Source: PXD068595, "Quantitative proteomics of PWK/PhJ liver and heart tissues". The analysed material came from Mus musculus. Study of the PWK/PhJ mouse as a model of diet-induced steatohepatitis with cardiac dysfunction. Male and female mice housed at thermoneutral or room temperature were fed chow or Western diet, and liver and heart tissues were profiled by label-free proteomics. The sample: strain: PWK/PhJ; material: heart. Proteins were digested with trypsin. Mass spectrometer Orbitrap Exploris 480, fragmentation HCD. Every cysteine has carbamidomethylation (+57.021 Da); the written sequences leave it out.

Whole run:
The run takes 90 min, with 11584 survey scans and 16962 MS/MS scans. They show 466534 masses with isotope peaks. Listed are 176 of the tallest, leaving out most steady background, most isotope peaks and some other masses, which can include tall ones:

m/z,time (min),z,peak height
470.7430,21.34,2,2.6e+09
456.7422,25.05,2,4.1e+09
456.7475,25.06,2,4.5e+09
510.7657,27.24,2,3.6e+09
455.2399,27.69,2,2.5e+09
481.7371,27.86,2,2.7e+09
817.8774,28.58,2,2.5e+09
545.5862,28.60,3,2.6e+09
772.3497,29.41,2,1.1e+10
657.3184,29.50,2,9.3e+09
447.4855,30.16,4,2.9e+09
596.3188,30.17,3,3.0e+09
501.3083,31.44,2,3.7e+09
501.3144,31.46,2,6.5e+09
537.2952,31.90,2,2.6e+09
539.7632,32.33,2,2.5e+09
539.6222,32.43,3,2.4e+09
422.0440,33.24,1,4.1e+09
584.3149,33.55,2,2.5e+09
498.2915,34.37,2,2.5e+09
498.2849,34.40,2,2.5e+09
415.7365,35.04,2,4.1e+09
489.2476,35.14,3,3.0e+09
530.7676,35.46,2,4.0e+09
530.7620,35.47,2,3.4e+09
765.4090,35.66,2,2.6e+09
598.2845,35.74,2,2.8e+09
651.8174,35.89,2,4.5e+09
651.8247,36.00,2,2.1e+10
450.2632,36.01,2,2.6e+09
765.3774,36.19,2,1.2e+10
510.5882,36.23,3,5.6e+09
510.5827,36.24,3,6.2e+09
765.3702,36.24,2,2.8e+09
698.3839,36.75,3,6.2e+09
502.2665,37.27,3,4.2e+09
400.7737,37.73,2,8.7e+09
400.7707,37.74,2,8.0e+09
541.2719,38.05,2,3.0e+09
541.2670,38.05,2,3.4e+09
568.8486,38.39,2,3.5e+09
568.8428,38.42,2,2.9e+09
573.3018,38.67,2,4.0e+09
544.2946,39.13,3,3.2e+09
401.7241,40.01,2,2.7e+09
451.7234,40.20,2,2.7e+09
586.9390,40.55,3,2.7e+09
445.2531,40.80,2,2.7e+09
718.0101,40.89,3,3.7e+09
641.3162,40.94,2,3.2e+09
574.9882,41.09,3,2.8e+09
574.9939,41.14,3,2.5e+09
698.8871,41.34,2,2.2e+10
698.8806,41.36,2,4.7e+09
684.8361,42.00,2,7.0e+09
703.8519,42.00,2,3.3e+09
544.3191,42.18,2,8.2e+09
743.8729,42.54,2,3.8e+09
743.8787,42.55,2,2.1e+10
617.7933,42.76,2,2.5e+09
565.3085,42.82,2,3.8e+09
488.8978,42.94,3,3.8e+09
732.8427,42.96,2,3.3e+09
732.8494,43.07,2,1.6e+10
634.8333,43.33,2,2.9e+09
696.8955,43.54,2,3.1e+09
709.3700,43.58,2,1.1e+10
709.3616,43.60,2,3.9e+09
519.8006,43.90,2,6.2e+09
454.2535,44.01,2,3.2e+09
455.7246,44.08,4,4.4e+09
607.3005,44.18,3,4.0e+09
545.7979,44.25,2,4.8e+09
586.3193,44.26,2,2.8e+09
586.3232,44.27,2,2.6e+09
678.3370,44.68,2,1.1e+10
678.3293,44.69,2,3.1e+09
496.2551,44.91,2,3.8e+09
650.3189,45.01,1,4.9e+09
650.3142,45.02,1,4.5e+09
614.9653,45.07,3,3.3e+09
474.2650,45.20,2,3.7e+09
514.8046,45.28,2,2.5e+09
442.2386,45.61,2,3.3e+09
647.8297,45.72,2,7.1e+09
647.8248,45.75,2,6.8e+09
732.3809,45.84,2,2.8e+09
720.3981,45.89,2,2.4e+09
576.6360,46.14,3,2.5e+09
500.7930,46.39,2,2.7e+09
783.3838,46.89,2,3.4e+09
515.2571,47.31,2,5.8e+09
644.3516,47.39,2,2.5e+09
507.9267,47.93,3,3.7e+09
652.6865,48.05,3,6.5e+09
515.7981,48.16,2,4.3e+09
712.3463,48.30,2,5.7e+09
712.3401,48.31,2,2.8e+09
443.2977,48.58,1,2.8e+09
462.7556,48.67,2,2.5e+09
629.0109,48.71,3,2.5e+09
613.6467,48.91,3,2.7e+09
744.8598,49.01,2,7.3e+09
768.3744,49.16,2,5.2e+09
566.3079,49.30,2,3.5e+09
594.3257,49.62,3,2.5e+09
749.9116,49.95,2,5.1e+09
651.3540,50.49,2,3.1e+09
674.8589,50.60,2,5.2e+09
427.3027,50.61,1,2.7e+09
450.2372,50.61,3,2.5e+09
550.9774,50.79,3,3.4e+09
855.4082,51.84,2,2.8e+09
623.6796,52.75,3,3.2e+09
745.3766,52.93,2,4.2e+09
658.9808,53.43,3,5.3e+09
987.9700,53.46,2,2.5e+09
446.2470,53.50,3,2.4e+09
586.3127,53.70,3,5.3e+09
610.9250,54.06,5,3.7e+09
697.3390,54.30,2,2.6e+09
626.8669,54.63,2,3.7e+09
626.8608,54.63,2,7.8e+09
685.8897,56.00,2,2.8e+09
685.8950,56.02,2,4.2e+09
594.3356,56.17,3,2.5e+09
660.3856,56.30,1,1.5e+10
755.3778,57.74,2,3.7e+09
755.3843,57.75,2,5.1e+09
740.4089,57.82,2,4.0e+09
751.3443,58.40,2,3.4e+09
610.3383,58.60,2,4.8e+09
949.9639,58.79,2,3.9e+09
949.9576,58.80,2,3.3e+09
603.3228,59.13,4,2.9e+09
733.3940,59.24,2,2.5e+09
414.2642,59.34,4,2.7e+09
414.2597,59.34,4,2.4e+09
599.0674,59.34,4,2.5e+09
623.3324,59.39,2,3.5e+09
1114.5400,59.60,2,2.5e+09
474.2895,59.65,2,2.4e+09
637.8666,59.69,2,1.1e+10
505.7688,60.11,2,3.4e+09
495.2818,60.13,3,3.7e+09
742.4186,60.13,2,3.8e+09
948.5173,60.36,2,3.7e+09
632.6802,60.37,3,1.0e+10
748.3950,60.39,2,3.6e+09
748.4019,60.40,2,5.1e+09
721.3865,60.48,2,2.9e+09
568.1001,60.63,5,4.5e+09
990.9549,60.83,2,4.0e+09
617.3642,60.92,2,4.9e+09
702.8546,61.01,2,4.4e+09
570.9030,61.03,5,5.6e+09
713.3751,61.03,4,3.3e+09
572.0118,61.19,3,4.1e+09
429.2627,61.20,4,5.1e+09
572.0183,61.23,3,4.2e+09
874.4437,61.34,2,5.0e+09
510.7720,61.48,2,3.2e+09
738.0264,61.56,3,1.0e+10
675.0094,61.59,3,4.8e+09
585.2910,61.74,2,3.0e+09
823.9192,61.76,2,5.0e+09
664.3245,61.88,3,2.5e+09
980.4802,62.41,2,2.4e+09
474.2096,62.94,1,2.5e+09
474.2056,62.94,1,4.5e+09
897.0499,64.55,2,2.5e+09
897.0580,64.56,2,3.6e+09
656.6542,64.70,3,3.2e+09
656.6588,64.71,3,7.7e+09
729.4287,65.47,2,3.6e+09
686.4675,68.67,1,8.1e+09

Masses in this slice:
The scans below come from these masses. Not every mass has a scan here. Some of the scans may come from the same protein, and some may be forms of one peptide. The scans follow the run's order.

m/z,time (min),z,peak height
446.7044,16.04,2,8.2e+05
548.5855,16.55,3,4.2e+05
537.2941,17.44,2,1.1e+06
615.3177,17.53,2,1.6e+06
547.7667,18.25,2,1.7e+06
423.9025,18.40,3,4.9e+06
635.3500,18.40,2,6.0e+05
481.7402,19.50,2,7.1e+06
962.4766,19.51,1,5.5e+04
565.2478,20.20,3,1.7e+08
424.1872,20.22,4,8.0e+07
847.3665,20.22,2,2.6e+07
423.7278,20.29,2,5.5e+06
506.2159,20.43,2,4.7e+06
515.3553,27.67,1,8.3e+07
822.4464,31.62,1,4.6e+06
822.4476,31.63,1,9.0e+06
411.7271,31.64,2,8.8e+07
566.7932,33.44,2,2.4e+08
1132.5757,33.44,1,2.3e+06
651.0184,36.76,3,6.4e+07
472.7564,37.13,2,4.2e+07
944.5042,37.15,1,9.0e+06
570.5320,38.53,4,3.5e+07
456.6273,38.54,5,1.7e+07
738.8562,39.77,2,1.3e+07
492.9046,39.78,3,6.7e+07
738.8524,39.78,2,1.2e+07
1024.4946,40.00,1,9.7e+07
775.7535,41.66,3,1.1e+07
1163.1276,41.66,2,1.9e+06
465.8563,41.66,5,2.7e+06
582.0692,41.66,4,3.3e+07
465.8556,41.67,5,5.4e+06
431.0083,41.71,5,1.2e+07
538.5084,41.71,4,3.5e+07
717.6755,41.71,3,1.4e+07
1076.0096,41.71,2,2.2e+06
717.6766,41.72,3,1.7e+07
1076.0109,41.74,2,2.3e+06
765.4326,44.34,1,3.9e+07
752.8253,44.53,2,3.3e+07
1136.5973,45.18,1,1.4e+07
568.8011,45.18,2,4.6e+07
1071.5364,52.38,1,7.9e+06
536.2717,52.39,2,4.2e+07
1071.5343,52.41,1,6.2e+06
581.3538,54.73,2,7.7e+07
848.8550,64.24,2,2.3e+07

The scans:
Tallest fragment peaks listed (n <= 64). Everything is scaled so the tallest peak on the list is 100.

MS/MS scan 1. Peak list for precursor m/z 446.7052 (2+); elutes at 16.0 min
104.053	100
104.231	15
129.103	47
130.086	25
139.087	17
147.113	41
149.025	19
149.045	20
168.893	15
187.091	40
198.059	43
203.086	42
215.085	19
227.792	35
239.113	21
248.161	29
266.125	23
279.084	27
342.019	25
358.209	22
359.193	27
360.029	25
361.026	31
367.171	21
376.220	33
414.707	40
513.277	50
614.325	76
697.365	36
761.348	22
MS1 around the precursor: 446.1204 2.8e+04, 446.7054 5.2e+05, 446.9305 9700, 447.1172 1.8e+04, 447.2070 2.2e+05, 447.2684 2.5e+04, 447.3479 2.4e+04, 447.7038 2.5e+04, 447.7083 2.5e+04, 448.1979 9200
Labelled peaks: 104.053 [imm M], 129.103 [y1-H2O], 130.086 [y1-NH3], 147.113 [y1], 215.085 [b2-CH4SO], 239.113 [internal-TH], 248.161 [y2], 266.125 [internal-HQ], 279.084 [b2], 358.209 [y3-H2O], 359.193 [y3-NH3], 367.171 [internal-THQ], 376.220 [y3], 414.707 [p-CH4SO^2], 513.277 [y4], 614.325 [y5]
Best match: M[Oxidation]MTHQTK
ID confidence: 60%
Could also be: MM[Oxidation]THQTK (confidence 40%)
Source protein: NADH-ubiquinone oxidoreductase chain 2 (mt-Nd2, P03893)

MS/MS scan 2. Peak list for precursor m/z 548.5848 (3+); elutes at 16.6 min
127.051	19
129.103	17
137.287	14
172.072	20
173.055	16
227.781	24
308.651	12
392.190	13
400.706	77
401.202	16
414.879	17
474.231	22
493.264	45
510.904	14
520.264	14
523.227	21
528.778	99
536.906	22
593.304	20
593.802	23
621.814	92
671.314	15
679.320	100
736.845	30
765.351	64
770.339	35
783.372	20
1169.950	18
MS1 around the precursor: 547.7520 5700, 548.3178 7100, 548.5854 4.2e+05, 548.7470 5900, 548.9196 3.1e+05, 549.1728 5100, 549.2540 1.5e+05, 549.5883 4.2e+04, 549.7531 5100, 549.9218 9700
Labelled peaks: -
Best match: unidentified

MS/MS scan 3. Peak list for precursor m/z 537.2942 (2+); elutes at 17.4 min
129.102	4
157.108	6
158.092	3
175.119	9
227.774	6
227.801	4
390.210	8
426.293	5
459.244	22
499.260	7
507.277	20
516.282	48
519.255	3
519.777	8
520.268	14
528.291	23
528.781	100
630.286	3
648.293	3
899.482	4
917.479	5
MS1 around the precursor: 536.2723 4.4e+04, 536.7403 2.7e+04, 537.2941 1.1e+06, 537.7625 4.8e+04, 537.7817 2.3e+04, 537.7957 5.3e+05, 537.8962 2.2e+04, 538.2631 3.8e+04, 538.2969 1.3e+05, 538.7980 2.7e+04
Labelled peaks: 157.108 [y1-H2O], 158.092 [y1-NH3], 175.119 [y1], 390.210 [y4], 426.293 [b3], 459.244 [y8^2], 519.255 [y5], 528.291 [p-H2O^2], 528.781 [p-NH3^2], 630.286 [y6-H2O], 648.293 [y6], 917.479 [y8]
Best match: RIREESGAR
ID confidence: 99%
Could also be: none
Source protein: Poly(rC)-binding protein 1 (Pcbp1, P60335)

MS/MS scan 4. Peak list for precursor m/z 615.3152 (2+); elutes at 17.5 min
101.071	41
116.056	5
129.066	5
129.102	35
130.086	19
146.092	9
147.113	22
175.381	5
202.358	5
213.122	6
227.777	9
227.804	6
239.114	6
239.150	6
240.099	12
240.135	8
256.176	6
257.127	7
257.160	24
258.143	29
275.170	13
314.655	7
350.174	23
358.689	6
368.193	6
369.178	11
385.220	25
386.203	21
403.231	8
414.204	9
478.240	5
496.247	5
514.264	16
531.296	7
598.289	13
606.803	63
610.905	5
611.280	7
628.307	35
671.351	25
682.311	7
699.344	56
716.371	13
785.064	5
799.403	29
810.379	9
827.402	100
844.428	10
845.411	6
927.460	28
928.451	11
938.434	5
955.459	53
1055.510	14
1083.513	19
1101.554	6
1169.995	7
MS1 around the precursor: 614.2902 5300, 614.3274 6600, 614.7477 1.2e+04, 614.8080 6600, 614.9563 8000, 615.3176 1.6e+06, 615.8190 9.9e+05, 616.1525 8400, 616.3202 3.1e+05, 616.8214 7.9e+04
Labelled peaks: 101.071 [imm Q], 129.102 [y1-H2O], 130.086 [y1-NH3], 147.113 [y1], 239.150 [b2-NH3], 256.176 [b2], 257.127 [internal-QQ], 257.160 [y2-H2O], 258.143 [y2-NH3], 275.170 [y2], 314.655 [b5^2], 350.174 [b6^2], 358.689 [y6^2], 368.193 [b3-NH3], 385.220 [b3], 386.203 [y3-NH3], 403.231 [y3], 414.204 [b7^2], 478.240 [b8^2], 496.247 [b4-H2O], 514.264 [b4], 531.296 [y4], 606.803 [p-NH3^2], 611.280 [b5-NH3], 628.307 [b5], 671.351 [a6], 682.311 [b6-NH3], 699.344 [b6], 716.371 [y6], 799.403 [a7], 810.379 [b7-NH3], 827.402 [b7], 845.411 [y7], 927.460 [a8], 938.434 [b8-NH3], 955.459 [b8], 1055.510 [y9-H2O], 1083.513 [b9]
Best match: RVEENAQQQK
ID confidence: 99%
Could also be: none
Source protein: Desmoplakin (Dsp, E9Q557)

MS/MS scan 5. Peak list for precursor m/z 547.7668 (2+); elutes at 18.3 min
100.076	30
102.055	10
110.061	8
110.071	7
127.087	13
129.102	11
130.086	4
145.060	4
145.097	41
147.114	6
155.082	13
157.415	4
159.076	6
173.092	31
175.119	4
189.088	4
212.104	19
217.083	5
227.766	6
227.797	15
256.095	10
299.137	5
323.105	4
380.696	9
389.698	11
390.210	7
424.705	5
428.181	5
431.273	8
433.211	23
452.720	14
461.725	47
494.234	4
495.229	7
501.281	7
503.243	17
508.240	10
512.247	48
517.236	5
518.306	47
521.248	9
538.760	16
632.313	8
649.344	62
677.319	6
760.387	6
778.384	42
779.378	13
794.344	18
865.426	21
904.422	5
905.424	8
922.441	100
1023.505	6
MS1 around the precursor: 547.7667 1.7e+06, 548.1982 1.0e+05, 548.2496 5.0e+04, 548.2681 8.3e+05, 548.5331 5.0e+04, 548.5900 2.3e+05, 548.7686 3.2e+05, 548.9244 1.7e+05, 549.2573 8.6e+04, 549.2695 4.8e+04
Labelled peaks: 102.055 [imm E], 129.102 [y1-H2O], 130.086 [y1-NH3], 145.060 [internal-GS], 145.097 [a2], 147.114 [y1], 155.082 [b2-H2O], 159.076 [internal-TG], 173.092 [b2], 189.088 [internal-SE-CO], 212.104 [b3-H2O], 217.083 [internal-SE], 299.137 [b4-H2O], 380.696 [y6-H2O^2], 389.698 [y6^2], 424.705 [y7-NH3^2], 428.181 [b5-H2O], 431.273 [y3], 433.211 [y7^2], 452.720 [y8-H2O^2], 461.725 [y8^2], 501.281 [y4-NH3], 503.243 [y9-H2O^2], 512.247 [y9^2], 518.306 [y4], 538.760 [p-H2O^2], 632.313 [y5-NH3], 649.344 [y5], 760.387 [y6-H2O], 778.384 [y6], 865.426 [y7], 904.422 [y8-H2O], 905.424 [y8-NH3], 922.441 [y8], 1023.505 [y9]
Best match: ATGSEMSQRK
ID confidence: 99%
Could also be: none
Source protein: Desmoplakin (Dsp, E9Q557)

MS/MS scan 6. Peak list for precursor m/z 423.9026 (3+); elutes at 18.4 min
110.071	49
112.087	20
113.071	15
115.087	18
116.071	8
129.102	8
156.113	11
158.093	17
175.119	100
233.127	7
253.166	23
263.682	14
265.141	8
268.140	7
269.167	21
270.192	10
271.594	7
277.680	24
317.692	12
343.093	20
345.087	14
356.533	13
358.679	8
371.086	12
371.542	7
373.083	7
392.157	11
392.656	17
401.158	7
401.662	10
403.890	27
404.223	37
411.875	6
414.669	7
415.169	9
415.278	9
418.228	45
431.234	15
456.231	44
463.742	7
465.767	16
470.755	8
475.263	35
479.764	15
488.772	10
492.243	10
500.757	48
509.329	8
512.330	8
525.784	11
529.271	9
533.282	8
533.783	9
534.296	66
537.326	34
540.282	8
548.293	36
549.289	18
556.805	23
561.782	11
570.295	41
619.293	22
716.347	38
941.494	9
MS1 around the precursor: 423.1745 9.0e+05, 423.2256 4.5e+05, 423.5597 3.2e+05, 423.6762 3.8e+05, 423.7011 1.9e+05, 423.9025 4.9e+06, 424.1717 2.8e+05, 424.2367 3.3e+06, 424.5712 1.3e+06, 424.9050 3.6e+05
Labelled peaks: 110.071 [imm H], 112.087 [imm R-NH3], 158.093 [y1-NH3], 175.119 [y1], 253.166 [b2-NH3], 269.167 [b4-NH3^2], 270.192 [b2], 277.680 [b4^2], 317.692 [b5-NH3^2], 358.679 [y6^2], 418.228 [p-NH3^3], 456.231 [y4], 470.755 [b8-H2O^2], 479.764 [b8^2], 492.243 [y8-NH3^2], 500.757 [y8^2], 537.326 [b4-NH3], 548.293 [b9^2], 570.295 [y9-NH3^2], 619.293 [y5], 716.347 [y6], 941.494 [b8-NH3]
Best match: LRQRPYGSHR
ID confidence: 99%
Could also be: none
Source protein: Desmoplakin (Dsp, E9Q557)

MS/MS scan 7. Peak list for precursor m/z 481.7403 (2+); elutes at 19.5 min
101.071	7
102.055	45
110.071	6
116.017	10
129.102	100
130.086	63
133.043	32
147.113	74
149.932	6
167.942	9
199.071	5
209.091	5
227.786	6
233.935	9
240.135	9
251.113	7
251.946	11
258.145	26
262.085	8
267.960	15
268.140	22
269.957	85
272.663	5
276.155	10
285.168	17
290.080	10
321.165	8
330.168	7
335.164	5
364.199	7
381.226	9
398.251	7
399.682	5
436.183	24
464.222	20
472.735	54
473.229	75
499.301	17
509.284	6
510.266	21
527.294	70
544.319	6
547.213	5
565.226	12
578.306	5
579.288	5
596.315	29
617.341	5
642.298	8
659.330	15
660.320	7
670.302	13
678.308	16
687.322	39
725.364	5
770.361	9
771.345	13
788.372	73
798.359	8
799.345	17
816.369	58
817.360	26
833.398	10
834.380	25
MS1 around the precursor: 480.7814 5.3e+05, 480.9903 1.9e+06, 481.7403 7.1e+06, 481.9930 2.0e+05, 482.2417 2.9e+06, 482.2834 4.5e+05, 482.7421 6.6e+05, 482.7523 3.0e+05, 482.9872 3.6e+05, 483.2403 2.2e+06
Labelled peaks: 101.071 [a1], 102.055 [imm E], 129.102 [y1-H2O], 130.086 [y1-NH3], 133.043 [imm C(cam)], 147.113 [y1], 258.145 [y2-H2O], 262.085 [internal-EC-CO], 268.140 [b2-NH3], 276.155 [y2], 285.168 [b2], 290.080 [internal-EC], 335.164 [b5-H2O^2], 381.226 [b3-NH3], 398.251 [b3], 399.682 [b6-H2O^2], 436.183 [y3], 472.735 [p-H2O^2], 473.229 [p-NH3^2], 499.301 [a4], 509.284 [b4-H2O], 510.266 [b4-NH3], 527.294 [b4], 547.213 [y4-H2O], 565.226 [y4], 659.330 [a5], 670.302 [b5-NH3], 678.308 [y5], 687.322 [b5], 788.372 [a6], 798.359 [b6-H2O], 799.345 [b6-NH3], 816.369 [b6]
Best match: QRLECEK
ID confidence: 99%
Could also be: none
Source protein: Desmoplakin (Dsp, E9Q557)

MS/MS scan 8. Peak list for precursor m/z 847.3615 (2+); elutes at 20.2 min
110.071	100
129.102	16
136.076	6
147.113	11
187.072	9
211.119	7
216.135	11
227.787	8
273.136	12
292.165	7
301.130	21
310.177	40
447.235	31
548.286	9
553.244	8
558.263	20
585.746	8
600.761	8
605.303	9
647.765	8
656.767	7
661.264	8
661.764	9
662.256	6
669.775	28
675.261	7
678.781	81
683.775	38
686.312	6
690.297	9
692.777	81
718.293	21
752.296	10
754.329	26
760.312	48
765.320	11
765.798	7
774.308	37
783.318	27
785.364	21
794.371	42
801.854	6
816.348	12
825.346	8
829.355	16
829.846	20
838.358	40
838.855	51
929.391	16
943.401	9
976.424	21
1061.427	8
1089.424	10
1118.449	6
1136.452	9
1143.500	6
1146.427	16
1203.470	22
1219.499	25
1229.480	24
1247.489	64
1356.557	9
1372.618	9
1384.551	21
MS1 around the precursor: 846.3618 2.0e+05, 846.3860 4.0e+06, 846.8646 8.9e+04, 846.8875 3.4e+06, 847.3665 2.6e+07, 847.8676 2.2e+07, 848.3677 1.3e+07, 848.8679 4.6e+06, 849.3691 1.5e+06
Labelled peaks: 110.071 [imm H], 129.102 [y1-H2O], 136.076 [imm Y], 147.113 [y1], 187.072 [b2], 273.136 [internal-HY-CO], 292.165 [y2-H2O], 301.130 [internal-HY], 310.177 [y2], 447.235 [y3], 548.286 [y4], 558.263 [b5], 605.303 [y5], 683.775 [b12-H2O^2], 690.297 [a6], 692.777 [b12^2], 718.293 [b6], 754.329 [y12^2], 765.798 [b13-NH3^2], 774.308 [b13^2], 838.358 [p-H2O^2], 838.855 [p-NH3^2], 929.391 [b8], 976.424 [y8], 1061.427 [a9], 1089.424 [b9], 1118.449 [y9-H2O], 1136.452 [y9], 1219.499 [a11], 1229.480 [b11-H2O], 1247.489 [b11], 1356.557 [a12], 1384.551 [b12]
Best match: GESQRCPNCGTHYK
ID confidence: 99%
Could also be: none
Source protein: Cytochrome c oxidase subunit 5B, mitochondrial (Cox5b, P19536)

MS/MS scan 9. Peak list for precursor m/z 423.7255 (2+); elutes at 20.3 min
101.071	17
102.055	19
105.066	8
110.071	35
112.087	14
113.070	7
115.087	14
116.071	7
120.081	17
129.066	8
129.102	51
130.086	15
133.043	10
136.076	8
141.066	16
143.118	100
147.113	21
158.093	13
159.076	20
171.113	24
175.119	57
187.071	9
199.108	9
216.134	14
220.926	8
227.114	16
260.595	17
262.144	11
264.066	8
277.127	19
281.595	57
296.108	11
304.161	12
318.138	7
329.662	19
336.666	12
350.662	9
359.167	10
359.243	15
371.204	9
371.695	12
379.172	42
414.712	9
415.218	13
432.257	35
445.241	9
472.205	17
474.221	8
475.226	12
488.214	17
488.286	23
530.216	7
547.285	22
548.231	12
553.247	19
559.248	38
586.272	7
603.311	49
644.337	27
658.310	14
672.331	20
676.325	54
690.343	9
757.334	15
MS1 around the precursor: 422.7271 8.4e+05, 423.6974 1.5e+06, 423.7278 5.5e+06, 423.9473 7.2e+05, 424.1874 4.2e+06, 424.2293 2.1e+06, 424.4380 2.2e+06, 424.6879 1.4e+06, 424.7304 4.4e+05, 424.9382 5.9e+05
Labelled peaks: 102.055 [imm E], 112.087 [imm R-NH3], 158.093 [y1-NH3], 175.119 [y1], 227.114 [b2-NH3], 336.666 [b6^2], 359.243 [y3], 488.214 [b4], 559.248 [b5], 603.311 [y5], 644.337 [a6], 672.331 [b6], 690.343 [y6]
Best match: RSEDALR
ID confidence: 95%
Could also be: RSDEALR (confidence 5%)
Source protein: a variant or close relative of Desmoplakin (Dsp, E9Q557)

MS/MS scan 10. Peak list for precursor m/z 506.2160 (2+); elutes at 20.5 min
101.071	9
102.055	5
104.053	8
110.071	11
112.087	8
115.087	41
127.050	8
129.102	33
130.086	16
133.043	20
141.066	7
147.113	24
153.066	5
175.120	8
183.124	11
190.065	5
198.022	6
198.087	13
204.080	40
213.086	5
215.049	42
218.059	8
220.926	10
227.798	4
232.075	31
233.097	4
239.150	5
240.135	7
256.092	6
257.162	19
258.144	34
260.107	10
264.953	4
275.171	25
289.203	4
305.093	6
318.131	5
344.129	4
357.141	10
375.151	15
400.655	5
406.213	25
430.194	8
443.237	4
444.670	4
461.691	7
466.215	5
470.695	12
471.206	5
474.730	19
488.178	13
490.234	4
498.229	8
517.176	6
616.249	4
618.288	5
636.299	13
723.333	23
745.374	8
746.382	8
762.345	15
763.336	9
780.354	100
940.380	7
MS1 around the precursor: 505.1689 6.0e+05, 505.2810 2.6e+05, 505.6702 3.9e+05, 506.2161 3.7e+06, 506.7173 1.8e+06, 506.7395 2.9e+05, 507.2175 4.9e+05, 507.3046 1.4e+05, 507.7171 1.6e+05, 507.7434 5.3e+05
Labelled peaks: 101.071 [imm Q], 102.055 [imm E], 104.053 [imm M], 129.102 [y1-H2O], 130.086 [y1-NH3], 133.043 [imm C(cam)], 147.113 [y1], 190.065 [internal-CG-CO], 204.080 [a2], 218.059 [internal-CG], 232.075 [b2], 233.097 [internal-TM], 257.162 [y2-H2O], 258.144 [y2-NH3], 260.107 [internal-MQ], 275.171 [y2], 305.093 [internal-CGS], 318.131 [internal-SET], 375.151 [internal-GSET], 406.213 [y3], 461.691 [y8-H2O^2], 470.695 [y8^2], 490.234 [y4-NH3], 618.288 [y5-H2O], 636.299 [y5], 723.333 [y6], 762.345 [y7-H2O], 780.354 [y7], 940.380 [y8]
Best match: ACGSETMQK
ID confidence: 99%
Could also be: none
Source protein: Desmoplakin (Dsp, E9Q557)

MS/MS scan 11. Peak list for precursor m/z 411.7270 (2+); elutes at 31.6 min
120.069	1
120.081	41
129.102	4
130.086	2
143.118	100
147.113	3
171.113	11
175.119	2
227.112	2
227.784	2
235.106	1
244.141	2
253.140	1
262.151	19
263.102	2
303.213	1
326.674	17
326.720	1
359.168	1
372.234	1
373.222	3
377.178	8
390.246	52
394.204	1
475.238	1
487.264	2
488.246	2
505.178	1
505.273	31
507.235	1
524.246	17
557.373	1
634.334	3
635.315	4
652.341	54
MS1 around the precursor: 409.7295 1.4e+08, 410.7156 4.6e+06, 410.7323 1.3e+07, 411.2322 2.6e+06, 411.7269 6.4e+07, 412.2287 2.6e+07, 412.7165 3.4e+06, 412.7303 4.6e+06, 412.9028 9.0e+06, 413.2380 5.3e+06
Labelled peaks: 120.081 [imm F], 129.102 [y1-H2O], 130.086 [y1-NH3], 143.118 [a2], 147.113 [y1], 171.113 [b2], 235.106 [internal-FD-CO], 244.141 [internal-SR], 253.140 [y4^2], 263.102 [internal-FD], 303.213 [y2], 326.674 [y5^2], 359.168 [internal-DSR], 372.234 [y3-H2O], 373.222 [y3-NH3], 390.246 [y3], 487.264 [y4-H2O], 488.246 [y4-NH3], 505.273 [y4], 634.334 [y5-H2O], 635.315 [y5-NH3], 652.341 [y5]
Best match: GIFDSRK
ID confidence: 99%
Could also be: none
Source protein: ATP-dependent 6-phosphofructokinase, muscle type (Pfkm, P47857)

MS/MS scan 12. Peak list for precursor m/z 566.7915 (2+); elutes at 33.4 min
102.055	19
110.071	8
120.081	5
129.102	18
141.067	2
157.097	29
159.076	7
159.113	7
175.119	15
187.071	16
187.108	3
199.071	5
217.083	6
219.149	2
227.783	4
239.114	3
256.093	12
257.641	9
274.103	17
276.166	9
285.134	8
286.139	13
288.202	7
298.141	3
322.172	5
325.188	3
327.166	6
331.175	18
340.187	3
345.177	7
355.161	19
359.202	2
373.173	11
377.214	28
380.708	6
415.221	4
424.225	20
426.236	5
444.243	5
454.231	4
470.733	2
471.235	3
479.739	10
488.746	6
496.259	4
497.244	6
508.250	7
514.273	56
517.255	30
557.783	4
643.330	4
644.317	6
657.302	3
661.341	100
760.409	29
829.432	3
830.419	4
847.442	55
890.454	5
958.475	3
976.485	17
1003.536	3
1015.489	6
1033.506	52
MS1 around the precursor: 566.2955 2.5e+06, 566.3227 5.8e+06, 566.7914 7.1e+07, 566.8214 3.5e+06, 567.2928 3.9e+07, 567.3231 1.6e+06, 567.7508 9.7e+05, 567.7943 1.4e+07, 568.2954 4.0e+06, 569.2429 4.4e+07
Labelled peaks: 102.055 [imm E], 110.071 [imm H], 120.081 [imm F], 129.102 [a2], 157.097 [b2], 159.076 [internal-GE-CO], 159.113 [internal-SV-CO], 175.119 [y1], 187.071 [internal-GE], 187.108 [internal-SV], 199.071 [internal-ES-H2O], 217.083 [internal-ES], 239.114 [internal-HT], 256.093 [internal-GES-H2O], 274.103 [internal-GES], 276.166 [y2], 285.134 [internal-FH], 286.139 [b3], 322.172 [y5-H2O^2], 331.175 [y5^2], 345.177 [a4], 355.161 [b4-H2O], 359.202 [y3-H2O], 373.173 [b4], 377.214 [y3], 380.708 [y6^2], 415.221 [y7-H2O^2], 424.225 [y7^2], 454.231 [b5-H2O], 470.733 [b9-H2O^2], 471.235 [internal-SVFH], 479.739 [b9^2], 488.746 [y8^2], 496.259 [y4-H2O], 497.244 [y4-NH3], 508.250 [y9-H2O^2], 514.273 [y4], 517.255 [y9^2], 557.783 [p-H2O^2], 643.330 [y5-H2O], 644.317 [y5-NH3], 661.341 [y5], 760.409 [y6], 829.432 [y7-H2O], 830.419 [y7-NH3], 847.442 [y7], 976.485 [y8], 1015.489 [y9-H2O], 1033.506 [y9]
Best match: VGESVFHTTR
ID confidence: 99%
Could also be: none
Source protein: NADH dehydrogenase [ubiquinone] 1 alpha subcomplex subunit 13 (Ndufa13, Q9ERS2)

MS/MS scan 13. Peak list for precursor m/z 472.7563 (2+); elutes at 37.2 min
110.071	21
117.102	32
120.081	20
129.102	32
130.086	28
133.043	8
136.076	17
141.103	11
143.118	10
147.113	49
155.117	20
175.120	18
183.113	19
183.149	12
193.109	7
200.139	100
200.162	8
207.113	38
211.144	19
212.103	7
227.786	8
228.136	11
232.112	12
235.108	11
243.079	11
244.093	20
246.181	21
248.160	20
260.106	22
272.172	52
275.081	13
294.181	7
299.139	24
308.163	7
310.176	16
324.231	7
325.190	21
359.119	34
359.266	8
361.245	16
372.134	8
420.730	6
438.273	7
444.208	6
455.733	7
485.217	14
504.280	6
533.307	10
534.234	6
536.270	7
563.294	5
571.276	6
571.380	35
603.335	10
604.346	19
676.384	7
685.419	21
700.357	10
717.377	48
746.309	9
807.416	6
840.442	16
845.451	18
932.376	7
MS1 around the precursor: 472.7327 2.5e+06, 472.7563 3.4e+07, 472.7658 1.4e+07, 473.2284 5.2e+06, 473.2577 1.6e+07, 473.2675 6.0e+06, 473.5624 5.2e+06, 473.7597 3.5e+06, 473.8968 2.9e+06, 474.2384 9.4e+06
Labelled peaks: 129.102 [y1-H2O], 130.086 [y1-NH3], 147.113 [y1], 200.139 [a2], 228.136 [b2], 246.181 [y2], 359.119 [internal-NED], 359.266 [y3], 603.335 [y5], 700.357 [y6-NH3], 717.377 [y6]
Best match: NINEDIVK
ID confidence: 95%
Could also be: none
Source protein: Caveolin-3 (Cav3, P51637)

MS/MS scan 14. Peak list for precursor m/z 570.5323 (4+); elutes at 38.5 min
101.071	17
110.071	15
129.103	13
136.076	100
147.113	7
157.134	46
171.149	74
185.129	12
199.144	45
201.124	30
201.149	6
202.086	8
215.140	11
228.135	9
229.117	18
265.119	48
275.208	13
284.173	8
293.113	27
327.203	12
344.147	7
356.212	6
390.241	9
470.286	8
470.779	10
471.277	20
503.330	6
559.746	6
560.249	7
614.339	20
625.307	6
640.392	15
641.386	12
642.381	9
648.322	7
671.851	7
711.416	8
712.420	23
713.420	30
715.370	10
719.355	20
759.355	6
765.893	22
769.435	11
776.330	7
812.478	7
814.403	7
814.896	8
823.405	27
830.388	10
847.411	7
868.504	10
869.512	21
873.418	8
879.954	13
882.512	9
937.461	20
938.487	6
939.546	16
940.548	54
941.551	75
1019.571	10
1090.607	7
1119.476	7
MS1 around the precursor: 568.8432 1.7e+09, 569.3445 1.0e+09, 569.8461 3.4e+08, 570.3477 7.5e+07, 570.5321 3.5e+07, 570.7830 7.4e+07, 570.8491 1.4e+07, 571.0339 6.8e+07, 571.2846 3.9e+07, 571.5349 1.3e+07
Labelled peaks: 110.071 [imm H], 129.103 [y1-H2O], 136.076 [imm Y], 147.113 [y1], 265.119 [a2], 293.113 [b2], 344.147 [internal-DLD], 390.241 [y3], 503.330 [y4], 614.339 [y10^2], 625.307 [y16^3], 640.392 [y5], 671.851 [y11^2], 715.370 [y12^2], 765.893 [y13^2], 769.435 [y6], 814.403 [y14-H2O^2], 814.896 [y14-NH3^2], 823.405 [y14^2], 879.954 [y15^2], 882.512 [y7], 937.461 [y16^2], 1019.571 [y8], 1090.607 [y9]
Best match: YEIDLDTSDHAHLEHISRK
ID confidence: 99%
Could also be: none
Source protein: ATP-dependent 6-phosphofructokinase, muscle type (Pfkm, P47857)

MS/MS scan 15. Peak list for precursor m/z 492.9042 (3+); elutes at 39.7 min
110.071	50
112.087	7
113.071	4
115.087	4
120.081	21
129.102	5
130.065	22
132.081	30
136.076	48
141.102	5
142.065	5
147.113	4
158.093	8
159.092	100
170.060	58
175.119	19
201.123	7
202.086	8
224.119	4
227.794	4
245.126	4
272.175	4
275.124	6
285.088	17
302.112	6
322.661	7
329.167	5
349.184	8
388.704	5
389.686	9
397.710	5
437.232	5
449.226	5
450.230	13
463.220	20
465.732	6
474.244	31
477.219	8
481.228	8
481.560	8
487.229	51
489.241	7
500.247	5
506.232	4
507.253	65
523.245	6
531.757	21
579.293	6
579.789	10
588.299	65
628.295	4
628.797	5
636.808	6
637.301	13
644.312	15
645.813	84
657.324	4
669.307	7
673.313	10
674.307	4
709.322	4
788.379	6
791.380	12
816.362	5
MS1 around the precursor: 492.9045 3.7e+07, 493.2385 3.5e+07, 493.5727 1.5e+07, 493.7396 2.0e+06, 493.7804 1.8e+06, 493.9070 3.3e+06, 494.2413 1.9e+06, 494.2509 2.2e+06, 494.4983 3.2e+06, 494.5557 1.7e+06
Labelled peaks: 110.071 [imm H], 112.087 [imm R-NH3], 120.081 [imm F], 158.093 [y1-NH3], 159.092 [imm W], 175.119 [y1], 245.126 [y2-NH3], 302.112 [b2], 322.661 [y6^2], 349.184 [y3], 450.230 [y4], 465.732 [y8-NH3^2], 474.244 [y8^2], 477.219 [b7-NH3^2], 487.229 [p-NH3^3], 489.241 [y5-H2O], 500.247 [internal-DLDR], 507.253 [y5], 523.245 [y9-NH3^2], 531.757 [y9^2], 579.293 [y10-H2O^2], 579.789 [y10-NH3^2], 588.299 [y10^2], 636.808 [y11-H2O^2], 637.301 [y11-NH3^2], 644.312 [y6], 645.813 [y11^2], 791.380 [y7], 816.362 [b6-NH3]
Best match: WDLDRFHGTSSR
ID confidence: 99%
Could also be: none
Source protein: Carbamoyl-phosphate synthase [ammonia], mitochondrial (Cps1, Q8C196)

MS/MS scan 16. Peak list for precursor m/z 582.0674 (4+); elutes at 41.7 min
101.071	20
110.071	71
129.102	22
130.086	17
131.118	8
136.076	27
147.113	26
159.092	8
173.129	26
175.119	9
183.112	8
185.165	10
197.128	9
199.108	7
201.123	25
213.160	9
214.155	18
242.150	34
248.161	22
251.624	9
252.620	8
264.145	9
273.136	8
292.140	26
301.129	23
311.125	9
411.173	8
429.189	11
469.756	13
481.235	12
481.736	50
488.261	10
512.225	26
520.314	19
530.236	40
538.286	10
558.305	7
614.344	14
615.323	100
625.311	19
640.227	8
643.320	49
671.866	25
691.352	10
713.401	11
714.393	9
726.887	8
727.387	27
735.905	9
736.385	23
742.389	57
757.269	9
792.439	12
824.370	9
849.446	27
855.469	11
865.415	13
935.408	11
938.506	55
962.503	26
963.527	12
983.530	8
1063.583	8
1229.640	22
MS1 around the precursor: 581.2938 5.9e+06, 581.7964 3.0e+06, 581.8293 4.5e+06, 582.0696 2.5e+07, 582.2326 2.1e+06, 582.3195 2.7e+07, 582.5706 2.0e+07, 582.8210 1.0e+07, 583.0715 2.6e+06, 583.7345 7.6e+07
Labelled peaks: 101.071 [imm Q], 110.071 [imm H], 129.102 [y1-H2O], 130.086 [y1-NH3], 136.076 [imm Y], 147.113 [y1], 173.129 [internal-TV-CO], 183.112 [internal-TV-H2O], 185.165 [internal-LV-CO], 201.123 [internal-TV], 213.160 [internal-LV], 214.155 [internal-IQ-CO], 242.150 [internal-IQ], 248.161 [y2], 273.136 [a2], 292.140 [internal-PGH], 301.129 [b2], 411.173 [b3-H2O], 429.189 [b3], 469.756 [y8^2], 512.225 [b4-H2O], 530.236 [b4], 538.286 [y9^2], 615.323 [y11^2], 625.311 [b5-H2O], 643.320 [b5], 671.866 [y12^2], 691.352 [internal-PQHQTV], 713.401 [y6], 714.393 [a6], 726.887 [y13-H2O^2], 727.387 [y13-NH3^2], 742.389 [b6], 792.439 [y14^2], 855.469 [b7], 938.506 [y8], 983.530 [b8], 1229.640 [y11]
Best match: HYQTLVIQLPGHPQHQTVTK
ID confidence: 99%
Could also be: none
Source protein: Desmoplakin (Dsp, E9Q557)

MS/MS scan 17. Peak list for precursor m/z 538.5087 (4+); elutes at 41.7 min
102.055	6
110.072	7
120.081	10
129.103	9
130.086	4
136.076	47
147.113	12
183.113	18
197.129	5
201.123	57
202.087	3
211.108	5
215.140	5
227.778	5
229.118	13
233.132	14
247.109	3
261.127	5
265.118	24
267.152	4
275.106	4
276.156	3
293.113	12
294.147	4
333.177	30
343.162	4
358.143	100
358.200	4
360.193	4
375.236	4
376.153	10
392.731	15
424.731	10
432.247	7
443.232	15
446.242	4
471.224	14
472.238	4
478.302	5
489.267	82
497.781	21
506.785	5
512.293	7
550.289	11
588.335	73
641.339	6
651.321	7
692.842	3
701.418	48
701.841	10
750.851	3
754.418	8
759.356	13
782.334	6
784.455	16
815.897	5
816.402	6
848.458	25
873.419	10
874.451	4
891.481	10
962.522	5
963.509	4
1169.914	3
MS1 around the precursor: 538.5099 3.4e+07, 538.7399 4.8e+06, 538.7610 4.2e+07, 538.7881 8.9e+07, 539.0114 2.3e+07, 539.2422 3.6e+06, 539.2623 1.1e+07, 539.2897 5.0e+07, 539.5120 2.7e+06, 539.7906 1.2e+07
Relative to scan 14, the neutral mass is about 128.09 Da lighter. The peaks in common include that scan's b2. Moved by the same mass: scan 14's y4 to 375.236 (y3 here), y5 to 512.293 (y4 here), y6 to 641.339 (y5 here), y7 to 754.418 (y6 here), y8 to 891.481 (y7 here).
Labelled peaks: 102.055 [imm E], 110.072 [imm H], 136.076 [imm Y], 265.118 [a2], 275.106 [b2-H2O], 293.113 [b2], 375.236 [y3], 446.242 [y7^2], 512.293 [y4], 550.289 [y9^2], 641.339 [y5], 651.321 [y11^2], 692.842 [y12-H2O^2], 701.841 [y12^2], 750.851 [y13-NH3^2], 754.418 [y6], 759.356 [y13^2], 815.897 [y14^2], 816.402 [y14^2 13C], 873.419 [y15^2], 874.451 [y7-NH3], 891.481 [y7], 962.522 [y8]
Best match: YEIDLDTSDHAHLEHISR
ID confidence: 99%
Could also be: none
Source protein: ATP-dependent 6-phosphofructokinase, muscle type (Pfkm, P47857)
Likely co-fragmented peptide: EVM[Oxidation]IVGVGEK/2 at m/z 538.79, with 147.113 [y1], 229.118 [b2], 276.156 [y2], 333.177 [y3], 376.153 [b3], 432.247 [y4], 489.267 [y5], 588.335 [y6], 701.418 [y7], 848.458 [y8]

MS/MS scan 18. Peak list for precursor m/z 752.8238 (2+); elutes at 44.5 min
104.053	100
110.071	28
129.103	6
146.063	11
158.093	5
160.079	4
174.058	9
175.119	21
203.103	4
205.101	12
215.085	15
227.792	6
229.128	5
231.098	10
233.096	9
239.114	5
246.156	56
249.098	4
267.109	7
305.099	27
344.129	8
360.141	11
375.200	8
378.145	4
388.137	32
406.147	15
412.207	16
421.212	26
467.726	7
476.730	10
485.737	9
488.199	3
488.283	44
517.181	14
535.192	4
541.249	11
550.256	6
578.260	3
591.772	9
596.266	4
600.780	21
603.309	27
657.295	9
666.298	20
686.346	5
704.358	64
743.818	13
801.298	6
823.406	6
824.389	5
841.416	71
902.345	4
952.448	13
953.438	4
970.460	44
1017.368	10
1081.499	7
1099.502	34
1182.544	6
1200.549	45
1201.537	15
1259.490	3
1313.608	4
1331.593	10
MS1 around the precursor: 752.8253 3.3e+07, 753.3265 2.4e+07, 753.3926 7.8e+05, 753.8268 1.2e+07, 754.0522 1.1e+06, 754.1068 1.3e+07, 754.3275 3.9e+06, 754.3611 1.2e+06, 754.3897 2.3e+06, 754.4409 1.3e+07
Labelled peaks: 104.053 [imm M], 110.071 [imm H], 146.063 [a1], 158.093 [y1-NH3], 174.058 [b1], 175.119 [y1], 203.103 [internal-TE-CO], 205.101 [internal-MT-CO], 215.085 [internal-MT-H2O], 229.128 [y2-NH3], 231.098 [internal-TE], 233.096 [internal-MT], 239.114 [internal-HT], 246.156 [y2], 249.098 [internal-EH-H2O], 267.109 [internal-EH], 305.099 [b2], 360.141 [internal-TEE], 375.200 [y3], 388.137 [b3-H2O], 406.147 [b3], 412.207 [y7-H2O^2], 421.212 [y7^2], 476.730 [y8-H2O^2], 485.737 [y8^2], 488.283 [y4], 517.181 [b4-H2O], 535.192 [b4], 541.249 [y9-H2O^2], 550.256 [y9^2], 591.772 [y10-H2O^2], 600.780 [y10^2], 603.309 [y5], 657.295 [y11-H2O^2], 666.298 [y11^2], 686.346 [y6-H2O], 704.358 [y6], 743.818 [p-H2O^2], 801.298 [b6], 823.406 [y7-H2O], 824.389 [y7-NH3], 841.416 [y7], 902.345 [b7], 952.448 [y8-H2O], 953.438 [y8-NH3], 970.460 [y8], 1017.368 [b8], 1081.499 [y9-H2O], 1099.502 [y9], 1182.544 [y10-H2O], 1200.549 [y10], 1259.490 [b10], 1331.593 [y11]
Best match: [Acetyl]-MMTEEHTDLEAR
ID confidence: 99%
Could also be: none
Source protein: Caveolin-3 (Cav3, P51637)

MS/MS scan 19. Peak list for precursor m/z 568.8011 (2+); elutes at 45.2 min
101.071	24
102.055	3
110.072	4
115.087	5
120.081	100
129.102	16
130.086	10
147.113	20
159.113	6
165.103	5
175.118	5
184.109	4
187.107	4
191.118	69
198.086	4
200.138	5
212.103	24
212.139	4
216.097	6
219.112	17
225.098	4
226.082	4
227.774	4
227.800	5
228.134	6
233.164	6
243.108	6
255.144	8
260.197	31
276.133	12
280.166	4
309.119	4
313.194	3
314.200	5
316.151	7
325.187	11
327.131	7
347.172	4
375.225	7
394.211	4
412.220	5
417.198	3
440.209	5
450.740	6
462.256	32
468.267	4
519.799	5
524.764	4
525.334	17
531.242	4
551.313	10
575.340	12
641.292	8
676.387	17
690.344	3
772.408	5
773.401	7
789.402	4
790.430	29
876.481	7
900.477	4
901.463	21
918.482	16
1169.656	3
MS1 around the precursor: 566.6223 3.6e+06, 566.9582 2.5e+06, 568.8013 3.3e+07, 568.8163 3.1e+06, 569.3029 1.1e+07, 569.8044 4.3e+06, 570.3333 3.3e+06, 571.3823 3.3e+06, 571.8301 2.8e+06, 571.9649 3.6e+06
Labelled peaks: 101.071 [imm Q], 120.081 [imm F], 129.102 [y1-H2O], 130.086 [y1-NH3], 147.113 [y1], 191.118 [a2], 198.086 [internal-NT-H2O], 216.097 [internal-NT], 219.112 [b2], 243.108 [internal-QN], 260.197 [y2], 276.133 [internal-FQ], 316.151 [internal-LSD], 347.172 [b3], 375.225 [y3], 417.198 [internal-TLSD], 450.740 [y8-H2O^2], 462.256 [y4], 524.764 [y9-NH3^2], 575.340 [y5], 676.387 [y6], 773.401 [y7-NH3], 790.430 [y7], 900.477 [y8-H2O], 901.463 [y8-NH3], 918.482 [y8]
Best match: AFQNTLSDLK
ID confidence: 99%
Could also be: none
Source protein: aldose reductase (Akr1b10, Q8BIV6)

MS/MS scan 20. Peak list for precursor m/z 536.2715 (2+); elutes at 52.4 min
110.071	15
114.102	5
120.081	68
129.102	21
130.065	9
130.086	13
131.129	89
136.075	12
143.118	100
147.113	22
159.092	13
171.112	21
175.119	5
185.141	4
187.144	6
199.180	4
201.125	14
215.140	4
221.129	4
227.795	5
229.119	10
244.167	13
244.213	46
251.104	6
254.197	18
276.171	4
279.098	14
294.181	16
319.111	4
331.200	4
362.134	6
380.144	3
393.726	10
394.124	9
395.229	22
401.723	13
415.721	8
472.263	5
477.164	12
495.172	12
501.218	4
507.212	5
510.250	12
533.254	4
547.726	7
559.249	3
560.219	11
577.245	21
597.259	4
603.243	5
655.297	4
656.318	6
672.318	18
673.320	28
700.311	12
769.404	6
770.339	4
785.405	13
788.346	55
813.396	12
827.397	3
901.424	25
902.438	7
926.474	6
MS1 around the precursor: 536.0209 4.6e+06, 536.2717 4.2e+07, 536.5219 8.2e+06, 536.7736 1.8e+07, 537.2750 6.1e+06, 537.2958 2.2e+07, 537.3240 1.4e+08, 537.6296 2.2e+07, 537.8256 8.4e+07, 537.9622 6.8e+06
Labelled peaks: 120.081 [imm F], 129.102 [y1-H2O], 130.086 [y1-NH3], 136.075 [imm Y], 143.118 [a2], 147.113 [y1], 171.112 [b2], 201.125 [internal-ID-CO], 229.119 [internal-ID], 251.104 [internal-DY-CO], 276.171 [y2-H2O], 279.098 [internal-DY], 294.181 [y2], 362.134 [internal-YDT-H2O], 380.144 [internal-YDT], 394.124 [internal-DYD], 395.229 [y3], 495.172 [internal-DYDT], 507.212 [internal-IDYD], 510.250 [y4], 673.320 [y5], 770.339 [y6-H2O], 788.346 [y6], 901.424 [y7]
Best match: GLIDYDTFK
ID confidence: 99%
Could also be: none
Source protein: Desmoplakin (Dsp, E9Q557)

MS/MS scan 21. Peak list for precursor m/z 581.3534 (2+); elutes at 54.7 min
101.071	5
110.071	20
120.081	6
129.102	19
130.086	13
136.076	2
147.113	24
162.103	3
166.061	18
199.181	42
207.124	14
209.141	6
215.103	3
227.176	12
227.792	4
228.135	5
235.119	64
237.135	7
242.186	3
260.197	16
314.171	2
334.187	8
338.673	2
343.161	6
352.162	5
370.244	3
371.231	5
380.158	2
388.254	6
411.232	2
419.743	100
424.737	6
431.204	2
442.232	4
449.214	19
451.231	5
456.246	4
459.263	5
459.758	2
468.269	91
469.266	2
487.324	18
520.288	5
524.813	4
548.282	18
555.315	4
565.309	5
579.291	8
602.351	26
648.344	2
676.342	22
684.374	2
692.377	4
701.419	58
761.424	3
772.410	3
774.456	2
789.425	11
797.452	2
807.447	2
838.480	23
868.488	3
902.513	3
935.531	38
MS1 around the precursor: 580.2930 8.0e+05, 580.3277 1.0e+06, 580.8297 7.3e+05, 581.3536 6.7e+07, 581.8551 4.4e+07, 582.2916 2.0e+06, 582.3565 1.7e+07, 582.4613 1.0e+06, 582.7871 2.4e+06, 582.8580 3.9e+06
Labelled peaks: 101.071 [imm Q], 129.102 [y1-H2O], 130.086 [y1-NH3], 136.076 [imm Y], 147.113 [y1], 242.186 [y2-H2O], 260.197 [y2], 370.244 [y3-H2O], 371.231 [y3-NH3], 388.254 [y3], 487.324 [y4], 524.813 [y8^2], 774.456 [b6], 902.513 [b7]
Best match: IYRLEVQLK
ID confidence: 85%
Could also be: none
Source protein: KN motif and ankyrin repeat domains 1 (Kank1, E9Q238)

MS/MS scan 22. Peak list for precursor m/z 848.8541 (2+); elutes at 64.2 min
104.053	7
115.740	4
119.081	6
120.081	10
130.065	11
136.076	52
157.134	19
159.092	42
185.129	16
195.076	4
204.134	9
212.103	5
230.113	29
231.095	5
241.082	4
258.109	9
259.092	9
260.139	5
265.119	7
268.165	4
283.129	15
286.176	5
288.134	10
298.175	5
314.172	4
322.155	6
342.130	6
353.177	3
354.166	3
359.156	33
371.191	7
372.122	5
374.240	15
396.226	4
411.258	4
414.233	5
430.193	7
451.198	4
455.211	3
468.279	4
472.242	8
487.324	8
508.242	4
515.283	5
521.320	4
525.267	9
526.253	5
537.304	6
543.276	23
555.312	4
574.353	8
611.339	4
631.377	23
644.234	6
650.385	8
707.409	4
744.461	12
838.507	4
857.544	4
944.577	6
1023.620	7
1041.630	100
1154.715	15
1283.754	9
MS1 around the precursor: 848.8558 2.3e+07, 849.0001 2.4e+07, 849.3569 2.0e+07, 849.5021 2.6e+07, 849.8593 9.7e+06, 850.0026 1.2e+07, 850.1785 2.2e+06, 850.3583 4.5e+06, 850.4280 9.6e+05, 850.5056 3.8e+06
Labelled peaks: 104.053 [imm M], 120.081 [imm F], 136.076 [imm Y], 159.092 [imm W], 231.095 [a2], 241.082 [b2-H2O], 259.092 [b2], 265.119 [y2-H2O], 283.129 [y2], 372.122 [b3-H2O], 451.198 [y3-H2O], 644.234 [b6-H2O]
Best match: EEMSNANFGFTWYT
ID confidence: 60%
Could also be: none
Source protein: NADH dehydrogenase [ubiquinone] 1 alpha subcomplex subunit 13 (Ndufa13, Q9ERS2), if the peptide is right
Likely co-fragmented peptide: AITQELPSLLGSIGLGK/2 at m/z 849.00, with 185.129 [b2], 204.134 [y2], 286.176 [b3], 374.240 [y4], 414.233 [b4], 487.324 [y5], 543.276 [b5], 574.353 [y6], 631.377 [y7], 744.461 [y8], 857.544 [y9], 944.577 [y10], 1041.630 [y11], 1154.715 [y12], 1283.754 [y13]

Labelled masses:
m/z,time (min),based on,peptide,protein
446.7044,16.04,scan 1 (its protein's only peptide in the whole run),M[Oxidation]MTHQTK (site uncertain),mt-Nd2 (rests on one peptide)
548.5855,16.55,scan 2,not assigned,-
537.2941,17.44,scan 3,RIREESGAR,Pcbp1
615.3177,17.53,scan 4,RVEENAQQQK,Dsp
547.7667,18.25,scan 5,ATGSEMSQRK,Dsp
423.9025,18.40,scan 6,LRQRPYGSHR,Dsp
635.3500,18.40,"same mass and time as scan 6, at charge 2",LRQRPYGSHR,Dsp
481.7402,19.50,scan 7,QRLECEK,Dsp
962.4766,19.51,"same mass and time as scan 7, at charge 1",QRLECEK,Dsp
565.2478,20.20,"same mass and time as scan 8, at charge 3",GESQRCPNCGTHYK,Cox5b
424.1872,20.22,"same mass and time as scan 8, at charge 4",GESQRCPNCGTHYK,Cox5b
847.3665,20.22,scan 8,GESQRCPNCGTHYK,Cox5b
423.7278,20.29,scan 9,RSEDALR,a variant or close relative of Dsp
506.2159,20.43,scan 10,ACGSETMQK,Dsp
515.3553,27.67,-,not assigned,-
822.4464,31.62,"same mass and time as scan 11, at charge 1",GIFDSRK,Pfkm
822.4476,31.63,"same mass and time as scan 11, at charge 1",GIFDSRK,Pfkm
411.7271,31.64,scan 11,GIFDSRK,Pfkm
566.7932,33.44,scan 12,VGESVFHTTR,Ndufa13
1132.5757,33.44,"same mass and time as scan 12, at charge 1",VGESVFHTTR,Ndufa13
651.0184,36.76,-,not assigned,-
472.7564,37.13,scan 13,NINEDIVK,Cav3
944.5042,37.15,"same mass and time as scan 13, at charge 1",NINEDIVK,Cav3
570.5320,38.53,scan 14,YEIDLDTSDHAHLEHISRK,Pfkm
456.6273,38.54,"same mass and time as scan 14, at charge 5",YEIDLDTSDHAHLEHISRK,Pfkm
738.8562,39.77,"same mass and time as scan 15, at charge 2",WDLDRFHGTSSR,Cps1
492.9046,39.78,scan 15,WDLDRFHGTSSR,Cps1
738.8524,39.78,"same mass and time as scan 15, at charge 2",WDLDRFHGTSSR,Cps1
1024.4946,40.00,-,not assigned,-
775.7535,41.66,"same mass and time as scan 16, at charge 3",HYQTLVIQLPGHPQHQTVTK,Dsp
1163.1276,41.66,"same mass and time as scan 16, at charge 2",HYQTLVIQLPGHPQHQTVTK,Dsp
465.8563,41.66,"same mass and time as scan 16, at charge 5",HYQTLVIQLPGHPQHQTVTK,Dsp
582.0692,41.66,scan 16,HYQTLVIQLPGHPQHQTVTK,Dsp
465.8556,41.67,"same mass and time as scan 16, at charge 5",HYQTLVIQLPGHPQHQTVTK,Dsp
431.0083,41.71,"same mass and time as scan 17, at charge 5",YEIDLDTSDHAHLEHISR,Pfkm
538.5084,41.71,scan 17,YEIDLDTSDHAHLEHISR,Pfkm
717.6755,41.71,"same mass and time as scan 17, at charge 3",YEIDLDTSDHAHLEHISR,Pfkm
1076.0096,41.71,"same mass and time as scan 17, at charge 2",YEIDLDTSDHAHLEHISR,Pfkm
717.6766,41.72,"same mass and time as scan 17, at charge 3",YEIDLDTSDHAHLEHISR,Pfkm
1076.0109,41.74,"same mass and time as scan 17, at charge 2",YEIDLDTSDHAHLEHISR,Pfkm
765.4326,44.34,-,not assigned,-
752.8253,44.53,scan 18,[Acetyl]-MMTEEHTDLEAR,Cav3
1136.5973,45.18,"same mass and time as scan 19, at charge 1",AFQNTLSDLK,Akr1b10
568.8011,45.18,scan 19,AFQNTLSDLK,Akr1b10
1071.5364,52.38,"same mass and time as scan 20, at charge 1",GLIDYDTFK,Dsp
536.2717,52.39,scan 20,GLIDYDTFK,Dsp
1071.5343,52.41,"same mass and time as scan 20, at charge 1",GLIDYDTFK,Dsp
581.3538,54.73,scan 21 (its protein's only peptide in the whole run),IYRLEVQLK,Kank1 (rests on one peptide)
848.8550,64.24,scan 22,EEMSNANFGFTWYT (uncertain),"Ndufa13, if the peptide is right"

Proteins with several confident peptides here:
- Scans 4, 5, 6, 7, 9, 10, 16 and 20: 8 peptides of Desmoplakin (Dsp, E9Q557) or of its close relatives.
- Scans 11, 14 and 17: 3 peptides of ATP-dependent 6-phosphofructokinase, muscle type (Pfkm, P47857). These scans cover residues 650-656 and 755-773 of its 780 residues.
- Scans 13 and 18: 2 peptides of Caveolin-3 (Cav3, P51637). These scans cover residues 1-12 and 31-38 of its 151 residues.